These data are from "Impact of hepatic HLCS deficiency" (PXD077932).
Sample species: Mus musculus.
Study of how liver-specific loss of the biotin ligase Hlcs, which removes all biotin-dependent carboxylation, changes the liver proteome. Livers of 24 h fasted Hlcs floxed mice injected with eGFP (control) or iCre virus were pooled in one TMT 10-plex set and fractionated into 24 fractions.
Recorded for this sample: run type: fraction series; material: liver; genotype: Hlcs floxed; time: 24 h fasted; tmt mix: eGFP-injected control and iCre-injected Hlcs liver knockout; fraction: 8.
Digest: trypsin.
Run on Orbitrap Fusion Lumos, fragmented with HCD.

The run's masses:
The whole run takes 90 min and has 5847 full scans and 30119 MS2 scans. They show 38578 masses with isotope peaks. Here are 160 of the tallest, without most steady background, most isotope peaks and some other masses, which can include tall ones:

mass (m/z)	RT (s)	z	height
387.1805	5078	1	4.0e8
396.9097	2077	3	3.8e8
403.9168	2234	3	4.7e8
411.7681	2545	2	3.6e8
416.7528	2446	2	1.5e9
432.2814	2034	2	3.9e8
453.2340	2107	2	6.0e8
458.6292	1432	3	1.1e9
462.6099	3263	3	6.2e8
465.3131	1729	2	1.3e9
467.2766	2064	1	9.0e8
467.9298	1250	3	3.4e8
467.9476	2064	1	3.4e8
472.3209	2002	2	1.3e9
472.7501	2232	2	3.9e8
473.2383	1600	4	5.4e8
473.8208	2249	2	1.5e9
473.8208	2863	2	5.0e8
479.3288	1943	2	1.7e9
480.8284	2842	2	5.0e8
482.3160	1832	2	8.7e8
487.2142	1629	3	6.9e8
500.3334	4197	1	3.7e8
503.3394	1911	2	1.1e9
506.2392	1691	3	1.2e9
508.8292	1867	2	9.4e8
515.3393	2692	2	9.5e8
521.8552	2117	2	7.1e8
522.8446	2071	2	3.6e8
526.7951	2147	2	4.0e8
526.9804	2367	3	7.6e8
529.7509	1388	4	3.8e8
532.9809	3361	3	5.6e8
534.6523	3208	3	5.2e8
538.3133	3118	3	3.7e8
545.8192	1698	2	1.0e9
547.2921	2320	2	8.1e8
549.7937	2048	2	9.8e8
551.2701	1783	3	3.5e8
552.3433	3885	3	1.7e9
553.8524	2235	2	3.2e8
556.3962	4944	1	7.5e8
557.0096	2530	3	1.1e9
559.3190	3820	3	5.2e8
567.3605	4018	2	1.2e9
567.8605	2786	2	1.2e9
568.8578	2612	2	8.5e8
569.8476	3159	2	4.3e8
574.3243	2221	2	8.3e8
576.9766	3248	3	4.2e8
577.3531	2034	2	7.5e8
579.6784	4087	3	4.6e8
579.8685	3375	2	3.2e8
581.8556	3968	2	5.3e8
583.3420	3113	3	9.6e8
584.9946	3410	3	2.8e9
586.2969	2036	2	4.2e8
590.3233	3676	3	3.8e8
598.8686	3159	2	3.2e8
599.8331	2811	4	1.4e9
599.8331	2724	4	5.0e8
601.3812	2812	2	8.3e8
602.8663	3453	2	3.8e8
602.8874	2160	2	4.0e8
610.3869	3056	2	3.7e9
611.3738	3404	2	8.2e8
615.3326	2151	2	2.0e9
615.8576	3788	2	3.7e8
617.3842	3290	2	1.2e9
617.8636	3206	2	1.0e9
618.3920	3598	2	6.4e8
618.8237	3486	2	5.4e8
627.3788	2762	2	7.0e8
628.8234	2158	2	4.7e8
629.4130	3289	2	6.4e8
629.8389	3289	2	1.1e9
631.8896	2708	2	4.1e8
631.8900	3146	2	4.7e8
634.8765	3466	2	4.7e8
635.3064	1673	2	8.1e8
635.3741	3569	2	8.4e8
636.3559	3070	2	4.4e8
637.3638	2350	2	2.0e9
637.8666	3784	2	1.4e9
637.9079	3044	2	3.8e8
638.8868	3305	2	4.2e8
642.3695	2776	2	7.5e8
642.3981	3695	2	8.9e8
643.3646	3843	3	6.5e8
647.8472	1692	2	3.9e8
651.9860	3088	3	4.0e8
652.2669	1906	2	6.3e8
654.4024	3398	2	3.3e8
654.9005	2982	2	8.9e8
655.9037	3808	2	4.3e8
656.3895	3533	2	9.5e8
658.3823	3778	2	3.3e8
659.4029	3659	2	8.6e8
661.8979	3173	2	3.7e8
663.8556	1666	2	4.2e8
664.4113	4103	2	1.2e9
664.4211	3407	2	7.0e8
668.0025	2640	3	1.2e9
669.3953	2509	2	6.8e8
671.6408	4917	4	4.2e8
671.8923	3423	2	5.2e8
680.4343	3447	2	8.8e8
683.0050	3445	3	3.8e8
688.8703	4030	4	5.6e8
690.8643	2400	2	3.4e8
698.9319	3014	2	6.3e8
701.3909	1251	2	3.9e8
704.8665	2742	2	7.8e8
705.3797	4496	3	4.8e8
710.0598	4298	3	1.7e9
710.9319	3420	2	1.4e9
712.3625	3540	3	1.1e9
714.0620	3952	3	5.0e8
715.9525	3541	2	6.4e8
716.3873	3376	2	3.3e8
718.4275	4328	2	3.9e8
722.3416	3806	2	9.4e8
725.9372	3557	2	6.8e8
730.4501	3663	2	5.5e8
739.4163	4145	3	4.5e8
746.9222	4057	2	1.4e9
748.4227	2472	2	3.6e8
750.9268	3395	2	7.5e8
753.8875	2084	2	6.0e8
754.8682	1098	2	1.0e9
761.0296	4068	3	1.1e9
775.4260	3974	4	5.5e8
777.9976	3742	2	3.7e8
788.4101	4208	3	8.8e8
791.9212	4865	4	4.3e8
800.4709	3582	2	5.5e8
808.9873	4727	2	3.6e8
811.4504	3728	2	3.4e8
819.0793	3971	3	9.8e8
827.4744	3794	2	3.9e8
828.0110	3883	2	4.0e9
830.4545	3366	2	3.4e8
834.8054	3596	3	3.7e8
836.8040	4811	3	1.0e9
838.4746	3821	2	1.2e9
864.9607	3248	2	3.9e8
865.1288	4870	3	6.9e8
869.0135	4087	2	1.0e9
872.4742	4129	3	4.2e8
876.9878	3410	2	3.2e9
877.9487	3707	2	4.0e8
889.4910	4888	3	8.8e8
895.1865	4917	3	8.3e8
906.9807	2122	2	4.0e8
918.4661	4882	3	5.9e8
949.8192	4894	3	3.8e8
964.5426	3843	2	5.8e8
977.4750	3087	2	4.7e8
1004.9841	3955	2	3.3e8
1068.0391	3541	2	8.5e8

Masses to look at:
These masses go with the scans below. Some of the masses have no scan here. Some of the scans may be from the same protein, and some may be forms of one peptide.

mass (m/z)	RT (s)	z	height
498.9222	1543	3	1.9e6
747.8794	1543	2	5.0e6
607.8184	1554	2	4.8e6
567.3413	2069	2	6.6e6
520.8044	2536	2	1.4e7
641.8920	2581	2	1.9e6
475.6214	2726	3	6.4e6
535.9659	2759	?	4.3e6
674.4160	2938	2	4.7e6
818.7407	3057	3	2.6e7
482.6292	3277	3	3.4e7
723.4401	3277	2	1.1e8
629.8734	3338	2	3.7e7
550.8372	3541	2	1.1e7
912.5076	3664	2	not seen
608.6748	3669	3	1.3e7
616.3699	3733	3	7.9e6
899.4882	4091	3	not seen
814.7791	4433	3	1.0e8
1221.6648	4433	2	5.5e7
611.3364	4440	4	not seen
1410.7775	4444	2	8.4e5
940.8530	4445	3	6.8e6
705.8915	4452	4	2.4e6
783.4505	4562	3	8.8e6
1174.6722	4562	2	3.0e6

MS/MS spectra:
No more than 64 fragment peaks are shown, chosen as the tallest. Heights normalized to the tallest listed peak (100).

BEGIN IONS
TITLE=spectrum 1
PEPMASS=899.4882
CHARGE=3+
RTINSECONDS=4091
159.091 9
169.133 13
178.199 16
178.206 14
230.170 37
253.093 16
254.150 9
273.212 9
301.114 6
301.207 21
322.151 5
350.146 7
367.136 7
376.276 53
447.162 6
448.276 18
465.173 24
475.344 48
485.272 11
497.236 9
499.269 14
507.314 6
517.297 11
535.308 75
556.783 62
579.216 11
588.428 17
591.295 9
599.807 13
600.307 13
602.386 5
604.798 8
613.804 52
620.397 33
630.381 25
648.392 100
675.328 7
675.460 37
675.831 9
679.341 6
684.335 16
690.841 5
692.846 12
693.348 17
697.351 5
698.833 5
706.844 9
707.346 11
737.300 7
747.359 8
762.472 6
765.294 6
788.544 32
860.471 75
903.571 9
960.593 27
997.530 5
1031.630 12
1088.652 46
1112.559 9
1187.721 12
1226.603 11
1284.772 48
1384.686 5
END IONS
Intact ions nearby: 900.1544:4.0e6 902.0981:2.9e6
Proposed peptide: [+229.1629]-GDAGELGLP[+15.9949]GNEGPPGQK[+229.1629]GDK[+229.1629]
Probability: 30%
Lower-ranked matches: none of these 70%
Source protein: Gliomedin (Gldn, Q8BMF8), if the peptide is right
Explained peaks: 376.276 = y1, 1187.721 = y7, 1284.772 = y8, 1112.559 = b10, 1226.603 = b11, 230.170 = intact tag

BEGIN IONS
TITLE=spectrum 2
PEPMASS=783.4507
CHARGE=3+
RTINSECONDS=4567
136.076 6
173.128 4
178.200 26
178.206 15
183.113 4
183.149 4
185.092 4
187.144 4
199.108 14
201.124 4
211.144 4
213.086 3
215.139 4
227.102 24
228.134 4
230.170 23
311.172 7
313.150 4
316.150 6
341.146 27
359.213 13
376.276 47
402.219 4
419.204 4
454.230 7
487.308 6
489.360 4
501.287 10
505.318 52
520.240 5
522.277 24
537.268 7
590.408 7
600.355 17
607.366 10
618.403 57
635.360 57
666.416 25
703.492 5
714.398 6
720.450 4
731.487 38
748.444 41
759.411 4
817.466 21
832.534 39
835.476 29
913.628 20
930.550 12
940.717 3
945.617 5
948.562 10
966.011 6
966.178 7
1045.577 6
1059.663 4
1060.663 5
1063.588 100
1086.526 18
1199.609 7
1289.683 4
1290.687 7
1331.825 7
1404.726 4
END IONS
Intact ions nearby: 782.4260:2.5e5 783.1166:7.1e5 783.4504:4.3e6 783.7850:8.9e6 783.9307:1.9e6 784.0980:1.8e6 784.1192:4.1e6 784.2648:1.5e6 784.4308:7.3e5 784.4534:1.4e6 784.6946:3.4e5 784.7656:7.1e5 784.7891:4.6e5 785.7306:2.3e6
Proposed peptide: [+229.1629]-EYLISLDPENLTLLEK[+229.1629]
Probability: 99%
Lower-ranked matches: -
Source protein: Peroxisomal carnitine O-octanoyltransferase (Crot, Q9DC50)
Explained peaks: 376.276 = y1, 505.318 = y2, 618.403 = y3, 731.487 = y4, 832.534 = y5, 945.617 = y6, 1059.663 = y7, 359.213 = b1, 522.277 = b2, 635.360 = b3, 748.444 = b4, 835.476 = b5, 948.562 = b6, 1063.588 = b7, 1289.683 = b9, 487.308 = y2-H2O, 817.466 = b5-H2O, 930.550 = b6-H2O, 1045.577 = b7-H2O, 607.366 = a3, 720.450 = a4, 173.128 = internal IS-CO, 183.113 = internal IS-H2O, 185.092 = internal DP-CO, 187.144 = internal LT-CO, 199.108 = internal PE-CO, 201.124 = internal IS, 213.086 = internal DP, 215.139 = internal LT, 227.102 = internal PE, 228.134 = internal NL, 316.150 = internal SLD, 341.146 = internal PEN, 454.230 = internal PENL, 136.076 = Imm-Y, 230.170 = intact tag, 1060.663 = y7 iso1

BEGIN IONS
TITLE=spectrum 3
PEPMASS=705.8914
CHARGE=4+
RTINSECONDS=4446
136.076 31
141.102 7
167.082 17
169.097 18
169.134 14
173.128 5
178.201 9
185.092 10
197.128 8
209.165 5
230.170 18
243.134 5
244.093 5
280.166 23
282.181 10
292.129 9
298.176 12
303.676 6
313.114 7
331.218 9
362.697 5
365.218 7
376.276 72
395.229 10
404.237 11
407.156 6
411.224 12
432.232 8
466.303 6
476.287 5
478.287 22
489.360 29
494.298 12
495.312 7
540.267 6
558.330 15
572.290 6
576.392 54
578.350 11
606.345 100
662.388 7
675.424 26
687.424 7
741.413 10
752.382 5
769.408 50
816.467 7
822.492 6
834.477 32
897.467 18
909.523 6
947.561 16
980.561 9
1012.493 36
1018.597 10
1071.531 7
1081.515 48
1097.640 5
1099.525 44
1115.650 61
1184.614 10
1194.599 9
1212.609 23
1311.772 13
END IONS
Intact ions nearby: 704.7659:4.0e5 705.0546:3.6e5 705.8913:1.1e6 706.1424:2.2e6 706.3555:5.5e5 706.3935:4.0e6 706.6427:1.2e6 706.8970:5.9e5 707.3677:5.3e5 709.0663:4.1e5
Proposed peptide: [+229.1629]-TFQYQDSLPSLPVPALEESLK[+229.1629]
Probability: 99%
Lower-ranked matches: -
Source protein: Peroxisomal carnitine O-octanoyltransferase (Crot, Q9DC50)
Explained peaks: 376.276 = y1, 489.360 = y2, 576.392 = y3, 834.477 = y5, 947.561 = y6, 1018.597 = y7, 1115.650 = y8, 558.330 = y8++, 1311.772 = y10, 331.218 = b1, 478.287 = b2, 606.345 = b3, 769.408 = b4, 897.467 = b5, 1012.493 = b6, 1099.525 = b7, 1212.609 = b8, 687.424 = y4-H2O, 816.467 = y5-H2O, 1097.640 = y8-H2O, 752.382 = b4-NH3, 1081.515 = b7-H2O, 1194.599 = b8-H2O, 578.350 = a3, 741.413 = a4, 1071.531 = a7, 1184.614 = a8, 141.102 = internal PA-CO, 167.082 = internal PS-H2O, 169.097 = internal PA, 169.134 = internal PV-CO, 185.092 = internal PS, 197.128 = internal PV, 243.134 = internal LE, 244.093 = internal QD, 280.166 = internal SLP-H2O, 282.181 = internal PAL, 292.129 = internal QY, 298.176 = internal SLP, 365.218 = internal PVPA, 395.229 = internal PSLP, 407.156 = internal YQD, 411.224 = internal PALE, 494.298 = internal PSLPV, 540.267 = internal PALEE, 136.076 = Imm-Y, 230.170 = intact tag

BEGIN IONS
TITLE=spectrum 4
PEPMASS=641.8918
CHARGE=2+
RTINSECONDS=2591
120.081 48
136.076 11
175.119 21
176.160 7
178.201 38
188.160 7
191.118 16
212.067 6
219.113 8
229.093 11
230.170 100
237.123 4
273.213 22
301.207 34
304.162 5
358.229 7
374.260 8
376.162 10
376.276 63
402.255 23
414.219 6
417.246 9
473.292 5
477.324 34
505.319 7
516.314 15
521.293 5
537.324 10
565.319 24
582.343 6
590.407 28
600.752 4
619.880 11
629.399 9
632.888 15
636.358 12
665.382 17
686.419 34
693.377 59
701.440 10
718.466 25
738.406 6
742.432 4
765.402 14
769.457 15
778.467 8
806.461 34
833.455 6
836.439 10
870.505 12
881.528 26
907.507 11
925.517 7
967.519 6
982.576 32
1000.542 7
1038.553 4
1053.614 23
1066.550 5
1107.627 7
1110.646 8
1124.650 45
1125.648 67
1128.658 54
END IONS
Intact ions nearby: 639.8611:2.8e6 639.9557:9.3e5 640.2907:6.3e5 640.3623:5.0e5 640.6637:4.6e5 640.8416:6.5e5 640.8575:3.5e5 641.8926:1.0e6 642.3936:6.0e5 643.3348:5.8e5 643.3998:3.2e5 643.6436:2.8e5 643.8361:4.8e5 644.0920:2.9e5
Proposed peptide: [+229.1629]-ATYQLTK[+229.1629]
Probability: 99%
Lower-ranked matches: -
Source protein: Valine--tRNA ligase, mitochondrial (Vars2, Q3U2A8)
Explained peaks: 376.276 = y1, 477.324 = y2, 590.407 = y3, 718.466 = y4, 881.528 = y5, 982.576 = y6, 301.207 = b1, 402.255 = b2, 565.319 = b3, 693.377 = b4, 806.461 = b5, 907.507 = b6, 701.440 = y4-NH3, 273.213 = a1, 374.260 = a2, 537.324 = a3, 665.382 = a4, 778.467 = a5, 632.888 = parent-H2O++, 136.076 = Imm-Y, 230.170 = intact tag

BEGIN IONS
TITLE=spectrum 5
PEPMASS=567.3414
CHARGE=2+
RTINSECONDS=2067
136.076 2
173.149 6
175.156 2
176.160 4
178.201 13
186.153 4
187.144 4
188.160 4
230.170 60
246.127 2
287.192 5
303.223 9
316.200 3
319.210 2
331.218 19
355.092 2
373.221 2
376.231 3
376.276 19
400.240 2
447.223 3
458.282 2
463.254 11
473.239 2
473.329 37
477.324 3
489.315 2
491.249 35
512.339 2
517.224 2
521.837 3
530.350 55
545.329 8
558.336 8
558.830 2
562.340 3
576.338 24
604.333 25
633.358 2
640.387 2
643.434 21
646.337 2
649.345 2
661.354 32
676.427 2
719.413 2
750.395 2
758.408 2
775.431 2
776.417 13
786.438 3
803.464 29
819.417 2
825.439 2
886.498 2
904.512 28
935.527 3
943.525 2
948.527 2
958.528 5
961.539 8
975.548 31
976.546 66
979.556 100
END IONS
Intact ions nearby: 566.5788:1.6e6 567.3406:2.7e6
Proposed peptide: unknown

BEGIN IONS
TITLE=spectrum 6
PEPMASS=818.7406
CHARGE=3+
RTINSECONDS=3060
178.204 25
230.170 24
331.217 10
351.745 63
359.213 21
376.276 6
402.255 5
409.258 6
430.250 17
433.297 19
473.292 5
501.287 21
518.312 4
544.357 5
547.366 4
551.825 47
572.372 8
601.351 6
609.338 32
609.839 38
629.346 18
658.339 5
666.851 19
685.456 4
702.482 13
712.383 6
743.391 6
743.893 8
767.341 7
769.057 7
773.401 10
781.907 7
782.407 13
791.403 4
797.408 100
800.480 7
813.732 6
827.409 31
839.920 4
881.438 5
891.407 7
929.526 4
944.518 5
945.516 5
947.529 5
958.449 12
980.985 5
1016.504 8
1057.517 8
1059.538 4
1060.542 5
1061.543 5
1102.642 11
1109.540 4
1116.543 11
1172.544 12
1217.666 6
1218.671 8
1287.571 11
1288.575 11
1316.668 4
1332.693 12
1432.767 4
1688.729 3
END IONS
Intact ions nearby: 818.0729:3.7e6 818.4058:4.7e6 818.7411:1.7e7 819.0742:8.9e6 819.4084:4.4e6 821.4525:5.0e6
Proposed peptide: no reliable match

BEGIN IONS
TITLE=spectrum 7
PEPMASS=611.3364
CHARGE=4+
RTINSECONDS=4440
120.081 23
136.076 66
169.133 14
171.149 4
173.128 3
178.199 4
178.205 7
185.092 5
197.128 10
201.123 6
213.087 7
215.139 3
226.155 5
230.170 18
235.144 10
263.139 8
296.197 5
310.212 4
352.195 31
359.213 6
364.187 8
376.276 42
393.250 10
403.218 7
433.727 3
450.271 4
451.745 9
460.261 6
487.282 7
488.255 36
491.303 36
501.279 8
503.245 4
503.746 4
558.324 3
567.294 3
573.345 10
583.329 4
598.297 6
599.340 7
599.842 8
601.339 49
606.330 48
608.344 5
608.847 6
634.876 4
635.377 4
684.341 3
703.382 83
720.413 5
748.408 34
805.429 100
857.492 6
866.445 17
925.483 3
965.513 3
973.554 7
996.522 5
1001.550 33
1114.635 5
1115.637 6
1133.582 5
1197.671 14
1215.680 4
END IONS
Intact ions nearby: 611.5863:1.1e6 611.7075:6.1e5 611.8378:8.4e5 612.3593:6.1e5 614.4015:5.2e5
Proposed peptide: [+229.1629]-EEIFGPVLTVYVYPDDK[+229.1629]
Probability: 99%
Lower-ranked matches: -
Source protein: Delta-1-pyrroline-5-carboxylate dehydrogenase, mitochondrial (Aldh4a1, Q8CHT0)
Explained peaks: 376.276 = y1, 491.303 = y2, 606.330 = y3, 703.382 = y4, 352.195 = y4++, 866.445 = y5, 433.727 = y5++, 965.513 = y6, 359.213 = b1, 488.255 = b2, 601.339 = b3, 748.408 = b4, 805.429 = b5, 1001.550 = b7, 1114.635 = b8, 1215.680 = b9, 583.329 = b3-H2O, 1197.671 = b9-H2O, 460.261 = a2, 573.345 = a3, 720.413 = a4, 973.554 = a7, 169.133 = internal PV-CO, 173.128 = internal TV-CO, 185.092 = internal PD-CO, 197.128 = internal PV, 201.123 = internal TV, 213.087 = internal PD, 215.139 = internal LT, 235.144 = internal VY-CO, 263.139 = internal VY, 310.212 = internal PVL, 364.187 = internal TVY, 120.081 = Imm-F, 136.076 = Imm-Y, 230.170 = intact tag, 1115.637 = b8 iso1

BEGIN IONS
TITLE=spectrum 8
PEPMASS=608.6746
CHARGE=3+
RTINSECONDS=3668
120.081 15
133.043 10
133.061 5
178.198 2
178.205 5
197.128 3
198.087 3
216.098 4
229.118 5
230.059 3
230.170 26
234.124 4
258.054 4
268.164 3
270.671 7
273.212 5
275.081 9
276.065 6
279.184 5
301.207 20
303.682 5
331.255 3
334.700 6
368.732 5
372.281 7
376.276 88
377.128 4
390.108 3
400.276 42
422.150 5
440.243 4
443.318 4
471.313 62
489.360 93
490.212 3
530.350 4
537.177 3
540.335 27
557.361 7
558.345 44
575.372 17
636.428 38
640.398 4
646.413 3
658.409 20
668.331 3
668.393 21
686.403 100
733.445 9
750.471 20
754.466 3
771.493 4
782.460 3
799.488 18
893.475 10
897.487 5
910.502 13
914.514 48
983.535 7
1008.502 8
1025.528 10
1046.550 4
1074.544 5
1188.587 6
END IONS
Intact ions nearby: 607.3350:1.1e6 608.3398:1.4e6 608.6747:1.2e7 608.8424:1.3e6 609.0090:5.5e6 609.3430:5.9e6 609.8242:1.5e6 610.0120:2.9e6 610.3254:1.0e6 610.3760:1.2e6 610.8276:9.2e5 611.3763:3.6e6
Proposed peptide: [+229.1629]-AVASQLDC[+57.0215]NFLK[+229.1629]
Probability: 99%
Lower-ranked matches: -
Source protein: 26S proteasome regulatory subunit 10B (Psmc6, P62334)
Explained peaks: 376.276 = y1, 489.360 = y2, 636.428 = y3, 750.471 = y4, 910.502 = y5, 1025.528 = y6, 301.207 = b1, 400.276 = b2, 471.313 = b3, 558.345 = b4, 686.403 = b5, 799.488 = b6, 914.514 = b7, 1074.544 = b8, 1188.587 = b9, 733.445 = y4-NH3, 893.475 = y5-NH3, 1008.502 = y6-NH3, 540.335 = b4-H2O, 668.393 = b5-H2O, 782.460 = b6-NH3, 897.487 = b7-NH3, 273.212 = a1, 372.281 = a2, 443.318 = a3, 530.350 = a4, 658.409 = a5, 771.493 = a6, 1046.550 = a8, 198.087 = internal SQ-H2O, 216.098 = internal SQ, 229.118 = internal LD, 275.081 = internal C[+57.0215]N, 276.065 = internal DC[+57.0215], 390.108 = internal DC[+57.0215]N, 422.150 = internal C[+57.0215]NF, 537.177 = internal DC[+57.0215]NF, 120.081 = Imm-F, 133.043 = Imm-C(cam), 230.170 = intact tag

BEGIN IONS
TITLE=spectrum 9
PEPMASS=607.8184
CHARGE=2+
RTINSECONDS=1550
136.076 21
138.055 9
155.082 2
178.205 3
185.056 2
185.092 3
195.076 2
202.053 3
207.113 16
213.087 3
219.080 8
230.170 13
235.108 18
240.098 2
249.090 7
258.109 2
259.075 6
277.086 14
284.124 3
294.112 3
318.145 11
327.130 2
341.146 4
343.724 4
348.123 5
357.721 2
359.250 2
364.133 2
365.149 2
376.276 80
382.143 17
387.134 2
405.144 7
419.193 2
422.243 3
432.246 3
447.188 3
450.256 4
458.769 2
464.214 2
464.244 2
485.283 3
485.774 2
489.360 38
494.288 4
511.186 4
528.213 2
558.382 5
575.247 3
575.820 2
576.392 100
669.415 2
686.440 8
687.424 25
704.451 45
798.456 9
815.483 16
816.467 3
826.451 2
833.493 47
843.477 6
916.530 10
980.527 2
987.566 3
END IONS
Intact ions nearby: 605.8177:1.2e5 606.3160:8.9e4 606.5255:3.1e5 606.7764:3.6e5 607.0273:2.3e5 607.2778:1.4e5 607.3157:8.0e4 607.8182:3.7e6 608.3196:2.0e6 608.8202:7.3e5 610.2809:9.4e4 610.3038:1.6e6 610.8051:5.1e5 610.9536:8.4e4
Proposed peptide: YAM[+15.9949]EQSIK[+229.1629]
Probability: 99%
Lower-ranked matches: -
Source protein: Poly(U)-binding-splicing factor PUF60 (Puf60, Q3UEB3)
Explained peaks: 376.276 = y1, 489.360 = y2, 576.392 = y3, 704.451 = y4, 833.493 = y5, 980.527 = y6, 235.108 = b2, 382.143 = b3, 511.186 = b4, 359.250 = y1-NH3, 558.382 = y3-H2O, 686.440 = y4-H2O, 687.424 = y4-NH3, 343.724 = y4-H2O++, 815.483 = y5-H2O, 816.467 = y5-NH3, 916.530 = y6-CH4SO, 987.566 = y7-CH4SO, 318.145 = b3-CH4SO, 364.133 = b3-H2O, 447.188 = b4-CH4SO, 575.247 = b5-CH4SO, 207.113 = a2, 575.820 = parent-CH4SO++, 219.080 = internal AM[+15.9949], 240.098 = internal EQ-H2O, 249.090 = internal M[+15.9949]E-CO, 258.109 = internal EQ, 259.075 = internal M[+15.9949]E-H2O, 277.086 = internal M[+15.9949]E, 348.123 = internal AM[+15.9949]E, 387.134 = internal M[+15.9949]EQ-H2O, 405.144 = internal M[+15.9949]EQ, 136.076 = Imm-Y, 230.170 = intact tag

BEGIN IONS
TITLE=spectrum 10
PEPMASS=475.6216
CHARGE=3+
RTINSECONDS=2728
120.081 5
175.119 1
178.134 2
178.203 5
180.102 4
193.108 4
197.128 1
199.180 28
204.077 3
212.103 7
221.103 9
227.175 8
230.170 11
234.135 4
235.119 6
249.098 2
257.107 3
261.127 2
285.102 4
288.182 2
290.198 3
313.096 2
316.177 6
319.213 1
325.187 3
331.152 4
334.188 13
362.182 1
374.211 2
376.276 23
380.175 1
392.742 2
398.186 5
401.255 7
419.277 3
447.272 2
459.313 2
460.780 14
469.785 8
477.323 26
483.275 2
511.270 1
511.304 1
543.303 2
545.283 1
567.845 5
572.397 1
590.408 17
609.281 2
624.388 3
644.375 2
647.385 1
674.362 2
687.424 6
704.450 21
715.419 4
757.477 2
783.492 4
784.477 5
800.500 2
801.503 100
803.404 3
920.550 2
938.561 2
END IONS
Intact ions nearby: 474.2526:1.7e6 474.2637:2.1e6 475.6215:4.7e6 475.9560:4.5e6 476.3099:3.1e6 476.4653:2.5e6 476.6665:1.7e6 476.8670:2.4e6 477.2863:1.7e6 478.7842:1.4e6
Proposed peptide: LLLM[+15.9949]HPNLTK[+229.1629]
Probability: 99%
Lower-ranked matches: -
Source protein: Transmembrane protein 214 (Tmem214, Q8BM55)
Explained peaks: 376.276 = y1, 477.323 = y2, 590.408 = y3, 704.450 = y4, 801.503 = y5, 401.255 = y5++, 938.561 = y6, 469.785 = y6++, 543.303 = y7++, 227.175 = b2, 459.313 = y2-H2O, 572.397 = y3-H2O, 687.424 = y4-NH3, 783.492 = y5-H2O, 784.477 = y5-NH3, 392.742 = y5-NH3++, 920.550 = y6-H2O, 460.780 = y6-H2O++, 511.304 = y7-CH4SO++, 647.385 = y9-H2O++, 199.180 = a2, 212.103 = internal PN, 235.119 = internal HP, 257.107 = internal M[+15.9949]H-CO, 261.127 = internal LM[+15.9949], 285.102 = internal M[+15.9949]H, 325.187 = internal PNL, 374.211 = internal LLM[+15.9949], 398.186 = internal LM[+15.9949]H, 511.270 = internal LLM[+15.9949]H, 230.170 = intact tag

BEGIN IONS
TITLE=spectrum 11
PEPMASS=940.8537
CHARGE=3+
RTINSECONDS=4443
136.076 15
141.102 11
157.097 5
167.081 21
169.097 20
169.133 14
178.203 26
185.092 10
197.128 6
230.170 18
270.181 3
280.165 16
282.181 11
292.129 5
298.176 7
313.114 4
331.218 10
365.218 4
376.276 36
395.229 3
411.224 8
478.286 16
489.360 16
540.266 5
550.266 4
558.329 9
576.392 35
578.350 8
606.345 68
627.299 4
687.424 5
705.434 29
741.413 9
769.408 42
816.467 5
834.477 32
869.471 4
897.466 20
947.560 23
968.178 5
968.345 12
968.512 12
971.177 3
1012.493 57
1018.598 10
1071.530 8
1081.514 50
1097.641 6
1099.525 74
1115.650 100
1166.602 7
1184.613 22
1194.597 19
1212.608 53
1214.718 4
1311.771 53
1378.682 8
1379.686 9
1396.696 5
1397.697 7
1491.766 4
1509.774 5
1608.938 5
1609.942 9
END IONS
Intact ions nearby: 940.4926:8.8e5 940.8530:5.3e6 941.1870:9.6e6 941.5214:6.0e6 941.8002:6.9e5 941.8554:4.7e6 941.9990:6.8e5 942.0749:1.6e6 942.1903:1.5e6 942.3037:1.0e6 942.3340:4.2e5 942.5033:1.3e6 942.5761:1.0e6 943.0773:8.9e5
The same neutral mass as scan 3, in a different charge state and at about the same time. The peaks in common include that scan's y2, y3, y5, y6, y7, y8, y8++ and y10.
Proposed peptide: [+229.1629]-TFQYQDSLPSLPVPALEESLK[+229.1629]
Probability: 99%
Lower-ranked matches: -
Source protein: Peroxisomal carnitine O-octanoyltransferase (Crot, Q9DC50)
Explained peaks: 376.276 = y1, 489.360 = y2, 576.392 = y3, 705.434 = y4, 834.477 = y5, 947.560 = y6, 1018.598 = y7, 1115.650 = y8, 558.329 = y8++, 1214.718 = y9, 1311.771 = y10, 1608.938 = y13, 331.218 = b1, 478.286 = b2, 606.345 = b3, 769.408 = b4, 897.466 = b5, 1012.493 = b6, 1099.525 = b7, 1212.608 = b8, 1396.696 = b10, 1509.774 = b11, 687.424 = y4-H2O, 816.467 = y5-H2O, 1097.641 = y8-H2O, 1081.514 = b7-H2O, 1194.597 = b8-H2O, 1378.682 = b10-H2O, 1491.766 = b11-H2O, 578.350 = a3, 741.413 = a4, 869.471 = a5, 1071.530 = a7, 1184.613 = a8, 141.102 = internal PA-CO, 157.097 = internal PS-CO, 167.081 = internal PS-H2O, 169.097 = internal PA, 169.133 = internal PV-CO, 185.092 = internal PS, 197.128 = internal PV, 280.165 = internal SLP-H2O, 282.181 = internal PAL, 292.129 = internal QY, 298.176 = internal SLP, 365.218 = internal PVPA, 395.229 = internal PSLP, 411.224 = internal PALE, 540.266 = internal PALEE, 627.299 = internal PALEES, 136.076 = Imm-Y, 230.170 = intact tag, 1379.686 = b10-H2O iso1, 1397.697 = b10 iso1, 1609.942 = y13 iso1

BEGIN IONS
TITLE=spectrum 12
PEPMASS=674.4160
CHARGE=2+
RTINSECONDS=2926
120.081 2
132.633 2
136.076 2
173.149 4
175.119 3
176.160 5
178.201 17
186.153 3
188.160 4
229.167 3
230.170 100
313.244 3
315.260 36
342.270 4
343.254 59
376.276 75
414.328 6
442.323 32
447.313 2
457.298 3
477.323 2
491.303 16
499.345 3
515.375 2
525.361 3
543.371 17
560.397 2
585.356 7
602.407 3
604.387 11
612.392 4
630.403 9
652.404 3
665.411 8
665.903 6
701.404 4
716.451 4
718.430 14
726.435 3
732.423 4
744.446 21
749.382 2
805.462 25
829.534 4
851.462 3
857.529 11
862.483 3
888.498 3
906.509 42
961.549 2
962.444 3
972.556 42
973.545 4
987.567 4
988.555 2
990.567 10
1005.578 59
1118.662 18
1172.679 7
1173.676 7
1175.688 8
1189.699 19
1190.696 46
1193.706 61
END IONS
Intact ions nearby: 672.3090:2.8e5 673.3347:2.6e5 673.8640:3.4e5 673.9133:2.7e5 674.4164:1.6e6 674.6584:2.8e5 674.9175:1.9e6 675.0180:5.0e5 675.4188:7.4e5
Proposed peptide: [+229.1629]-IVTSNLDK[+229.1629]
Probability: 99%
Lower-ranked matches: -
Source protein: Transmembrane protein 214 (Tmem214, Q8BM55)
Explained peaks: 376.276 = y1, 491.303 = y2, 604.387 = y3, 718.430 = y4, 805.462 = y5, 906.509 = y6, 1005.578 = y7, 343.254 = b1, 442.323 = b2, 543.371 = b3, 630.403 = b4, 744.446 = b5, 857.529 = b6, 972.556 = b7, 701.404 = y4-NH3, 888.498 = y6-H2O, 987.567 = y7-H2O, 988.555 = y7-NH3, 525.361 = b3-H2O, 612.392 = b4-H2O, 726.435 = b5-H2O, 315.260 = a1, 414.328 = a2, 515.375 = a3, 602.407 = a4, 716.451 = a5, 829.534 = a6, 665.411 = parent-H2O++, 665.903 = parent-NH3++, 230.170 = intact tag
Apparently also in the isolation window: [+229.1629]-GAVQFVTQYQHSSGQR (3+), giving 175.119 = y1, 457.298 = b3, 585.356 = b4, 732.423 = b5, 962.444 = y8

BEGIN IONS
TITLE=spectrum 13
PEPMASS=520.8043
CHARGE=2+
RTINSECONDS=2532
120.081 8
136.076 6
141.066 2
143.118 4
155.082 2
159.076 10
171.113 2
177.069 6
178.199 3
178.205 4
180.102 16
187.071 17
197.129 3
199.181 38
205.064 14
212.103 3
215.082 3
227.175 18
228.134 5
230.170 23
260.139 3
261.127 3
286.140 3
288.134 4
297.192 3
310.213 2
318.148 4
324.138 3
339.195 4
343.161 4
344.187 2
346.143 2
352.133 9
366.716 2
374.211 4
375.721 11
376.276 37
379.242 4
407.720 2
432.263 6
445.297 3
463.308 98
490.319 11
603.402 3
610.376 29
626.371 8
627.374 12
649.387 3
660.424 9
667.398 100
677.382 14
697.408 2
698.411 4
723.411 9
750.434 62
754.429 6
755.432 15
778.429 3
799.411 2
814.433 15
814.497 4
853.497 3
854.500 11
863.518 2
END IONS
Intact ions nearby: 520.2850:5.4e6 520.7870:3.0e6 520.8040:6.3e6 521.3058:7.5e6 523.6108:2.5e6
Proposed peptide: IIM[+15.9949]GFSK[+229.1629]
Probability: 99%
Lower-ranked matches: -
Source protein: Very-long-chain 3-oxoacyl-CoA reductase (Hsd17b12, O70503)
Explained peaks: 376.276 = y1, 463.308 = y2, 610.376 = y3, 667.398 = y4, 814.433 = y5, 407.720 = y5++, 227.175 = b2, 374.211 = b3, 445.297 = y2-H2O, 649.387 = y4-H2O, 750.434 = y5-CH4SO, 375.721 = y5-CH4SO++, 863.518 = y6-CH4SO, 310.213 = b3-CH4SO, 199.181 = a2, 177.069 = internal M[+15.9949]G-CO, 205.064 = internal M[+15.9949]G, 261.127 = internal IM[+15.9949], 318.148 = internal IM[+15.9949]G, 352.133 = internal M[+15.9949]GF, 120.081 = Imm-F, 230.170 = intact tag

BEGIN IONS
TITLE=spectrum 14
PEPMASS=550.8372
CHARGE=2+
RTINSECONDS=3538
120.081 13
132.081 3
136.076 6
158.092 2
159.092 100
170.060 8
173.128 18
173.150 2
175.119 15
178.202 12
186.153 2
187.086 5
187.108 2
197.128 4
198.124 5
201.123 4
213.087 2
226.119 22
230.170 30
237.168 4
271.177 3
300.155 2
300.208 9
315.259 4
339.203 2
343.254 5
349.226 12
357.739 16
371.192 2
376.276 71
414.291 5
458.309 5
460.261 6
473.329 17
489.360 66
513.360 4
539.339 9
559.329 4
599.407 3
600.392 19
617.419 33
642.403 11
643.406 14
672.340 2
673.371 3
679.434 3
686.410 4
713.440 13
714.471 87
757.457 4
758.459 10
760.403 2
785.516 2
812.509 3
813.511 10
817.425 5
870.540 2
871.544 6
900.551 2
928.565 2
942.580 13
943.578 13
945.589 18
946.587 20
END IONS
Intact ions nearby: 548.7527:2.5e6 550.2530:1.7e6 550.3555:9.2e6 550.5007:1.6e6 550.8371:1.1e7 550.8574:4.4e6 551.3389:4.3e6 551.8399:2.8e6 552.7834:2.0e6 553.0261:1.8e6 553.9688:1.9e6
Proposed peptide: SLWPQIK[+229.1629]
Probability: 98%
Lower-ranked matches: -
Source protein: Delta-1-pyrroline-5-carboxylate dehydrogenase, mitochondrial (Aldh4a1, Q8CHT0)
Explained peaks: 376.276 = y1, 489.360 = y2, 617.419 = y3, 714.471 = y4, 357.739 = y4++, 900.551 = y5, 201.123 = b2, 599.407 = y3-H2O, 600.392 = y3-NH3, 349.226 = y4-NH3++, 173.128 = a2, 198.124 = internal PQ-CO, 226.119 = internal PQ, 339.203 = internal PQI, 159.092 = Imm-W, 230.170 = intact tag

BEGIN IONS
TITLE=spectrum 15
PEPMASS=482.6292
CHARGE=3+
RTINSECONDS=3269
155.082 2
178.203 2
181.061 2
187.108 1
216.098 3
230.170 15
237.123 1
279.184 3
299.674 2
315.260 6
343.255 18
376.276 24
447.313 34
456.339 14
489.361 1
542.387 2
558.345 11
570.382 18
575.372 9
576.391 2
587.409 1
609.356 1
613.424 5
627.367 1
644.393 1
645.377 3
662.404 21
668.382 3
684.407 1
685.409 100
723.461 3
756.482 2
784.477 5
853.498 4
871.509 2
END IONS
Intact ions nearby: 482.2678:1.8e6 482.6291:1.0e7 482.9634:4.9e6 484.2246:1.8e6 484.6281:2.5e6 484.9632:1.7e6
Proposed peptide: [+229.1629]-ILNDVSQAK[+229.1629]
Probability: 99%
Lower-ranked matches: -
Source protein: Peroxisomal carnitine O-octanoyltransferase (Crot, Q9DC50)
Explained peaks: 376.276 = y1, 447.313 = y2, 575.372 = y3, 662.404 = y4, 343.255 = b1, 456.339 = b2, 570.382 = b3, 685.409 = b4, 784.477 = b5, 871.509 = b6, 558.345 = y3-NH3, 644.393 = y4-H2O, 645.377 = y4-NH3, 668.382 = b4-NH3, 853.498 = b6-H2O, 315.260 = a1, 542.387 = a3, 756.482 = a5, 187.108 = internal VS, 216.098 = internal SQ, 230.170 = intact tag

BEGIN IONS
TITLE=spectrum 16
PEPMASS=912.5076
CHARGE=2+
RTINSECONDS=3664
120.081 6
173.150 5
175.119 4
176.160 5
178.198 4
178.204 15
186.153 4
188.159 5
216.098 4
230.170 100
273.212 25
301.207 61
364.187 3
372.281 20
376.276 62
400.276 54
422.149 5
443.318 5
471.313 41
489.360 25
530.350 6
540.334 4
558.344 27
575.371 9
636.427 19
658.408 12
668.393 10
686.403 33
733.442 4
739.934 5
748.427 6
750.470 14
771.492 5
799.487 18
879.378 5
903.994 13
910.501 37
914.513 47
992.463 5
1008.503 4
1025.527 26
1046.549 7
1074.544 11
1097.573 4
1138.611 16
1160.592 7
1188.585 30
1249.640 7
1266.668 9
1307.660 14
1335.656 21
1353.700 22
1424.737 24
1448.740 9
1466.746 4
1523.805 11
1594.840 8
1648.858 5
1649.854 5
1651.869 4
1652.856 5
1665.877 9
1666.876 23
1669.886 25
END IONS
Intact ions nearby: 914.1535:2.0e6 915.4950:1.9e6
Same neutral mass as scan 8, at another charge and at about the same time. The peaks in common include that scan's b8, b9, y1, y2, y3, y4, y5 and y6.
Proposed peptide: [+229.1629]-AVASQLDC[+57.0215]NFLK[+229.1629]
Probability: 99%
Lower-ranked matches: -
Source protein: 26S proteasome regulatory subunit 10B (Psmc6, P62334)
Explained peaks: 376.276 = y1, 489.360 = y2, 636.427 = y3, 750.470 = y4, 910.501 = y5, 1025.527 = y6, 1138.611 = y7, 1266.668 = y8, 1353.700 = y9, 1424.737 = y10, 1523.805 = y11, 301.207 = b1, 400.276 = b2, 471.313 = b3, 558.344 = b4, 686.403 = b5, 799.487 = b6, 914.513 = b7, 1074.544 = b8, 1188.585 = b9, 1335.656 = b10, 1448.740 = b11, 733.442 = y4-NH3, 1008.503 = y6-NH3, 1249.640 = y8-NH3, 540.334 = b4-H2O, 668.393 = b5-H2O, 273.212 = a1, 372.281 = a2, 443.318 = a3, 530.350 = a4, 658.408 = a5, 771.492 = a6, 1046.549 = a8, 1160.592 = a9, 1307.660 = a10, 903.994 = parent-NH3++, 216.098 = internal SQ, 422.149 = internal C[+57.0215]NF, 120.081 = Imm-F, 230.170 = intact tag

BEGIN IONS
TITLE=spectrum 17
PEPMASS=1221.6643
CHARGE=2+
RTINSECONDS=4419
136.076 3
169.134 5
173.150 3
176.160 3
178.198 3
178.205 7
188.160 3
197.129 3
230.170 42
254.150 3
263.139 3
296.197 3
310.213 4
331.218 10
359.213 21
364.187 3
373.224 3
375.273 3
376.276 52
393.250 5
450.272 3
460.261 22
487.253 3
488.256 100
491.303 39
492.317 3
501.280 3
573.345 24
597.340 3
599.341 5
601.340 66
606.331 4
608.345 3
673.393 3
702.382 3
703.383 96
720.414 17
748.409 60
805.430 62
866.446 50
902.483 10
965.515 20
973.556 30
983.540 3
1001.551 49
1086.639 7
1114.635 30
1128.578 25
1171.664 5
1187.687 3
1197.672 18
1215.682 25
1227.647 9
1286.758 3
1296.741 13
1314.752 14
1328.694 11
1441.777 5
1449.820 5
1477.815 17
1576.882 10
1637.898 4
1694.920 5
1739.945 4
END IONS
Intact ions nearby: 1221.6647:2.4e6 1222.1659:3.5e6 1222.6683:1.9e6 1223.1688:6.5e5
Same neutral mass as scan 7, at another charge and at about the same time. Shared peaks include that scan's b8, b9, y1, y2, y3, y4, y5 and y6.
Proposed peptide: [+229.1629]-EEIFGPVLTVYVYPDDK[+229.1629]
Probability: 99%
Lower-ranked matches: -
Source protein: Delta-1-pyrroline-5-carboxylate dehydrogenase, mitochondrial (Aldh4a1, Q8CHT0)
Explained peaks: 376.276 = y1, 491.303 = y2, 606.331 = y3, 703.383 = y4, 866.446 = y5, 965.515 = y6, 1128.578 = y7, 1227.647 = y8, 1328.694 = y9, 1441.777 = y10, 1637.898 = y12, 1694.920 = y13, 359.213 = b1, 488.256 = b2, 601.340 = b3, 748.409 = b4, 805.430 = b5, 902.483 = b6, 1001.551 = b7, 1114.635 = b8, 1215.682 = b9, 1314.752 = b10, 1477.815 = b11, 1576.882 = b12, 1739.945 = b13, 983.540 = b7-H2O, 1197.672 = b9-H2O, 1296.741 = b10-H2O, 331.218 = a1, 460.261 = a2, 573.345 = a3, 720.414 = a4, 973.556 = a7, 1086.639 = a8, 1187.687 = a9, 1286.758 = a10, 1449.820 = a11, 169.134 = internal PV-CO, 197.129 = internal PV, 254.150 = internal GPV, 263.139 = internal VY, 310.213 = internal PVL, 364.187 = internal TVY, 673.393 = internal PVLTVY, 136.076 = Imm-Y, 230.170 = intact tag

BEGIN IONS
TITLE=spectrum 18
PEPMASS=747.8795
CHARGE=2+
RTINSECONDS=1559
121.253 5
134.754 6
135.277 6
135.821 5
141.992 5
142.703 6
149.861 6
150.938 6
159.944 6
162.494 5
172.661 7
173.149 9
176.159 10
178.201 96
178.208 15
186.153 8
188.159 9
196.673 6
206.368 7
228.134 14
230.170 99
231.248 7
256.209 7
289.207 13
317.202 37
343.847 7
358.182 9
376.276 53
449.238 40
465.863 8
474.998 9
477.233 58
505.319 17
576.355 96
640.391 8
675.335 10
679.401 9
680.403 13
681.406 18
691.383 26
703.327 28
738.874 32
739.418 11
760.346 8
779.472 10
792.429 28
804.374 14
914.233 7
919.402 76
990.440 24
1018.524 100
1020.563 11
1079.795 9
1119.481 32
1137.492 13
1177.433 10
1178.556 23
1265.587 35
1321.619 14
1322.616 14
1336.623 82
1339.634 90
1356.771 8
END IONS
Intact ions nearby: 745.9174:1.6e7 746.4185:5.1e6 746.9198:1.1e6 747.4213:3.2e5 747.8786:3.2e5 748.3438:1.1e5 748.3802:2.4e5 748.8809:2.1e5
Proposed peptide: [+229.1629]-SC[+57.0215]PETDAEK[+229.1629]
Probability: 99%
Lower-ranked matches: -
Source protein: Peroxisomal carnitine O-octanoyltransferase (Crot, Q9DC50)
Explained peaks: 376.276 = y1, 505.319 = y2, 576.355 = y3, 691.383 = y4, 792.429 = y5, 1018.524 = y7, 1178.556 = y8, 317.202 = b1, 477.233 = b2, 703.327 = b4, 804.374 = b5, 919.402 = b6, 990.440 = b7, 1119.481 = b8, 289.207 = a1, 449.238 = a2, 675.335 = a4, 738.874 = parent-H2O++, 230.170 = intact tag

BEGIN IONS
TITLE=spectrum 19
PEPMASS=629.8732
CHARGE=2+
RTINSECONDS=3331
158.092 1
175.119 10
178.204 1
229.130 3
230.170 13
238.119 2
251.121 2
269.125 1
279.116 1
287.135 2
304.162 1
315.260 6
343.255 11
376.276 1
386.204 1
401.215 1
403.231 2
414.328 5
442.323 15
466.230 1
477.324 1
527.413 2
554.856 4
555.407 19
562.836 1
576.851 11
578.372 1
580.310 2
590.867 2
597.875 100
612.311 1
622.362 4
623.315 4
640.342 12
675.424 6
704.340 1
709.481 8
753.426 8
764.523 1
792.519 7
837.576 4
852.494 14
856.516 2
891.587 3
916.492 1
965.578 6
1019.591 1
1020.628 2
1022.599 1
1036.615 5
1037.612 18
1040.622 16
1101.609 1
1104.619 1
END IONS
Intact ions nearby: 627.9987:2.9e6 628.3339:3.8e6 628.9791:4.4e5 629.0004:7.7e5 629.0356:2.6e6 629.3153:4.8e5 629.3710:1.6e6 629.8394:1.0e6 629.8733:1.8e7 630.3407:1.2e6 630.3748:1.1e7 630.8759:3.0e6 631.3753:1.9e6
Proposed peptide: [+229.1629]-LVLPGM[+15.9949]VER
Probability: 95%
Lower-ranked matches: -
Source protein: Very-long-chain 3-oxoacyl-CoA reductase (Hsd17b12, O70503) (or a close relative)
Explained peaks: 175.119 = y1, 304.162 = y2, 403.231 = y3, 704.340 = y6, 916.492 = y8, 343.255 = b1, 442.323 = b2, 555.407 = b3, 709.481 = b5, 856.516 = b6, 158.092 = y1-NH3, 287.135 = y2-NH3, 386.204 = y3-NH3, 640.342 = y6-CH4SO, 753.426 = y7-CH4SO, 852.494 = y8-CH4SO, 792.519 = b6-CH4SO, 891.587 = b7-CH4SO, 1020.628 = b8-CH4SO, 315.260 = a1, 414.328 = a2, 527.413 = a3, 597.875 = parent-CH4SO++, 230.170 = intact tag

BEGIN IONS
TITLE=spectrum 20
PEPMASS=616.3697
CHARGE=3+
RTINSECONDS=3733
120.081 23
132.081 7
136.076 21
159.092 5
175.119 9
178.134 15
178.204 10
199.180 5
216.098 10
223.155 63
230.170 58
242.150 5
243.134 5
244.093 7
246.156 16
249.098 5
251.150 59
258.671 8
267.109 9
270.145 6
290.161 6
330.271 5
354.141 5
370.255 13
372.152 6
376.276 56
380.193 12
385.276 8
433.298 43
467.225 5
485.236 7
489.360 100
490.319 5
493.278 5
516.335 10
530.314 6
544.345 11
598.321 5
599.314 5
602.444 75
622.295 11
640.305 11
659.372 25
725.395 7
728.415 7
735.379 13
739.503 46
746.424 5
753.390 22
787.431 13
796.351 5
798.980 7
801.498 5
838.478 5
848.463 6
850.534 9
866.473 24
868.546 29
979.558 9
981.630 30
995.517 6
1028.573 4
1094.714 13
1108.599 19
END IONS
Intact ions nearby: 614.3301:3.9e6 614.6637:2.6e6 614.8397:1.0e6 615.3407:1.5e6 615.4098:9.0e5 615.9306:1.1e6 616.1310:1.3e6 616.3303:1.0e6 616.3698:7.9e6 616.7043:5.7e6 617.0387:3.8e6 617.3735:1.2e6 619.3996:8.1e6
Proposed peptide: HLSQSSLLLEHLLK[+229.1629]
Probability: 99%
Lower-ranked matches: -
Source protein: Transmembrane protein 214 (Tmem214, Q8BM55)
Explained peaks: 376.276 = y1, 489.360 = y2, 602.444 = y3, 739.503 = y4, 370.255 = y4++, 868.546 = y5, 981.630 = y6, 1094.714 = y7, 798.980 = y12++, 251.150 = b2, 640.305 = b6, 753.390 = b7, 866.473 = b8, 979.558 = b9, 1108.599 = b10, 850.534 = y5-H2O, 622.295 = b6-H2O, 735.379 = b7-H2O, 848.463 = b8-H2O, 223.155 = a2, 725.395 = a7, 838.478 = a8, 216.098 = internal SQ, 243.134 = internal LE, 249.098 = internal EH-H2O, 267.109 = internal EH, 380.193 = internal LEH, 493.278 = internal LLEH, 230.170 = intact tag

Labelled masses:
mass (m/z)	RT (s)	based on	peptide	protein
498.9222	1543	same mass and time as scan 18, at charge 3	[+229.1629]-SC[+57.0215]PETDAEK[+229.1629]	Crot
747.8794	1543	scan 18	[+229.1629]-SC[+57.0215]PETDAEK[+229.1629]	Crot
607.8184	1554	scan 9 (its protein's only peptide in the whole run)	YAM[+15.9949]EQSIK[+229.1629]	Puf60 (rests on one peptide)
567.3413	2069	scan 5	unknown	-
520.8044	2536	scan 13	IIM[+15.9949]GFSK[+229.1629]	Hsd17b12
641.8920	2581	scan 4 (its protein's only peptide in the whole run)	[+229.1629]-ATYQLTK[+229.1629]	Vars2 (rests on one peptide)
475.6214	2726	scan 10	LLLM[+15.9949]HPNLTK[+229.1629]	Tmem214
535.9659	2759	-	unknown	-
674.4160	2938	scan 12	[+229.1629]-IVTSNLDK[+229.1629]	Tmem214
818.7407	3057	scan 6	unknown	-
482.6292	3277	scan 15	[+229.1629]-ILNDVSQAK[+229.1629]	Crot
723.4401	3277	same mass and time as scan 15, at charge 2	[+229.1629]-ILNDVSQAK[+229.1629]	Crot
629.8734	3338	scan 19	[+229.1629]-LVLPGM[+15.9949]VER	Hsd17b12 (or a close relative)
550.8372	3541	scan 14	SLWPQIK[+229.1629]	Aldh4a1
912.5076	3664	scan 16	[+229.1629]-AVASQLDC[+57.0215]NFLK[+229.1629]	Psmc6
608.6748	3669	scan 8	[+229.1629]-AVASQLDC[+57.0215]NFLK[+229.1629]	Psmc6
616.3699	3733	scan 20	HLSQSSLLLEHLLK[+229.1629]	Tmem214
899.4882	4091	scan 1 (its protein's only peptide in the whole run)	[+229.1629]-GDAGELGLP[+15.9949]GNEGPPGQK[+229.1629]GDK[+229.1629] (only a guess)	Gldn, if the peptide is right (rests on one peptide)
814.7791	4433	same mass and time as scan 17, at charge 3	[+229.1629]-EEIFGPVLTVYVYPDDK[+229.1629]	Aldh4a1
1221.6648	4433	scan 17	[+229.1629]-EEIFGPVLTVYVYPDDK[+229.1629]	Aldh4a1
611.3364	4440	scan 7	[+229.1629]-EEIFGPVLTVYVYPDDK[+229.1629]	Aldh4a1
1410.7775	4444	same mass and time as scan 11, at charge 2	[+229.1629]-TFQYQDSLPSLPVPALEESLK[+229.1629]	Crot
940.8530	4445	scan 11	[+229.1629]-TFQYQDSLPSLPVPALEESLK[+229.1629]	Crot
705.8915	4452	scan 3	[+229.1629]-TFQYQDSLPSLPVPALEESLK[+229.1629]	Crot
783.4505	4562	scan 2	[+229.1629]-EYLISLDPENLTLLEK[+229.1629]	Crot
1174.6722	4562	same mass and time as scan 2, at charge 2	[+229.1629]-EYLISLDPENLTLLEK[+229.1629]	Crot

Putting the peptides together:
- Scans 2, 3, 11, 15 and 18: 4 peptides of Peroxisomal carnitine O-octanoyltransferase (Crot, Q9DC50). These scans cover residues 13-33, 253-268, 376-384 and 583-591 of its 612 residues.
- Scans 7, 14 and 17: 2 peptides of Delta-1-pyrroline-5-carboxylate dehydrogenase, mitochondrial (Aldh4a1, Q8CHT0). These scans cover residues 358-364 and 445-461 of its 562 residues.
- Scans 10, 12 and 20: 3 peptides of Transmembrane protein 214 (Tmem214, Q8BM55). These scans cover residues 233-240, 301-310 and 410-423 of its 687 residues.
- Scans 13 and 19: 2 peptides of Very-long-chain 3-oxoacyl-CoA reductase (Hsd17b12, O70503). These scans cover residues 171-179 and 293-299 of its 312 residues. 1 of the peptides could also come from a close relative.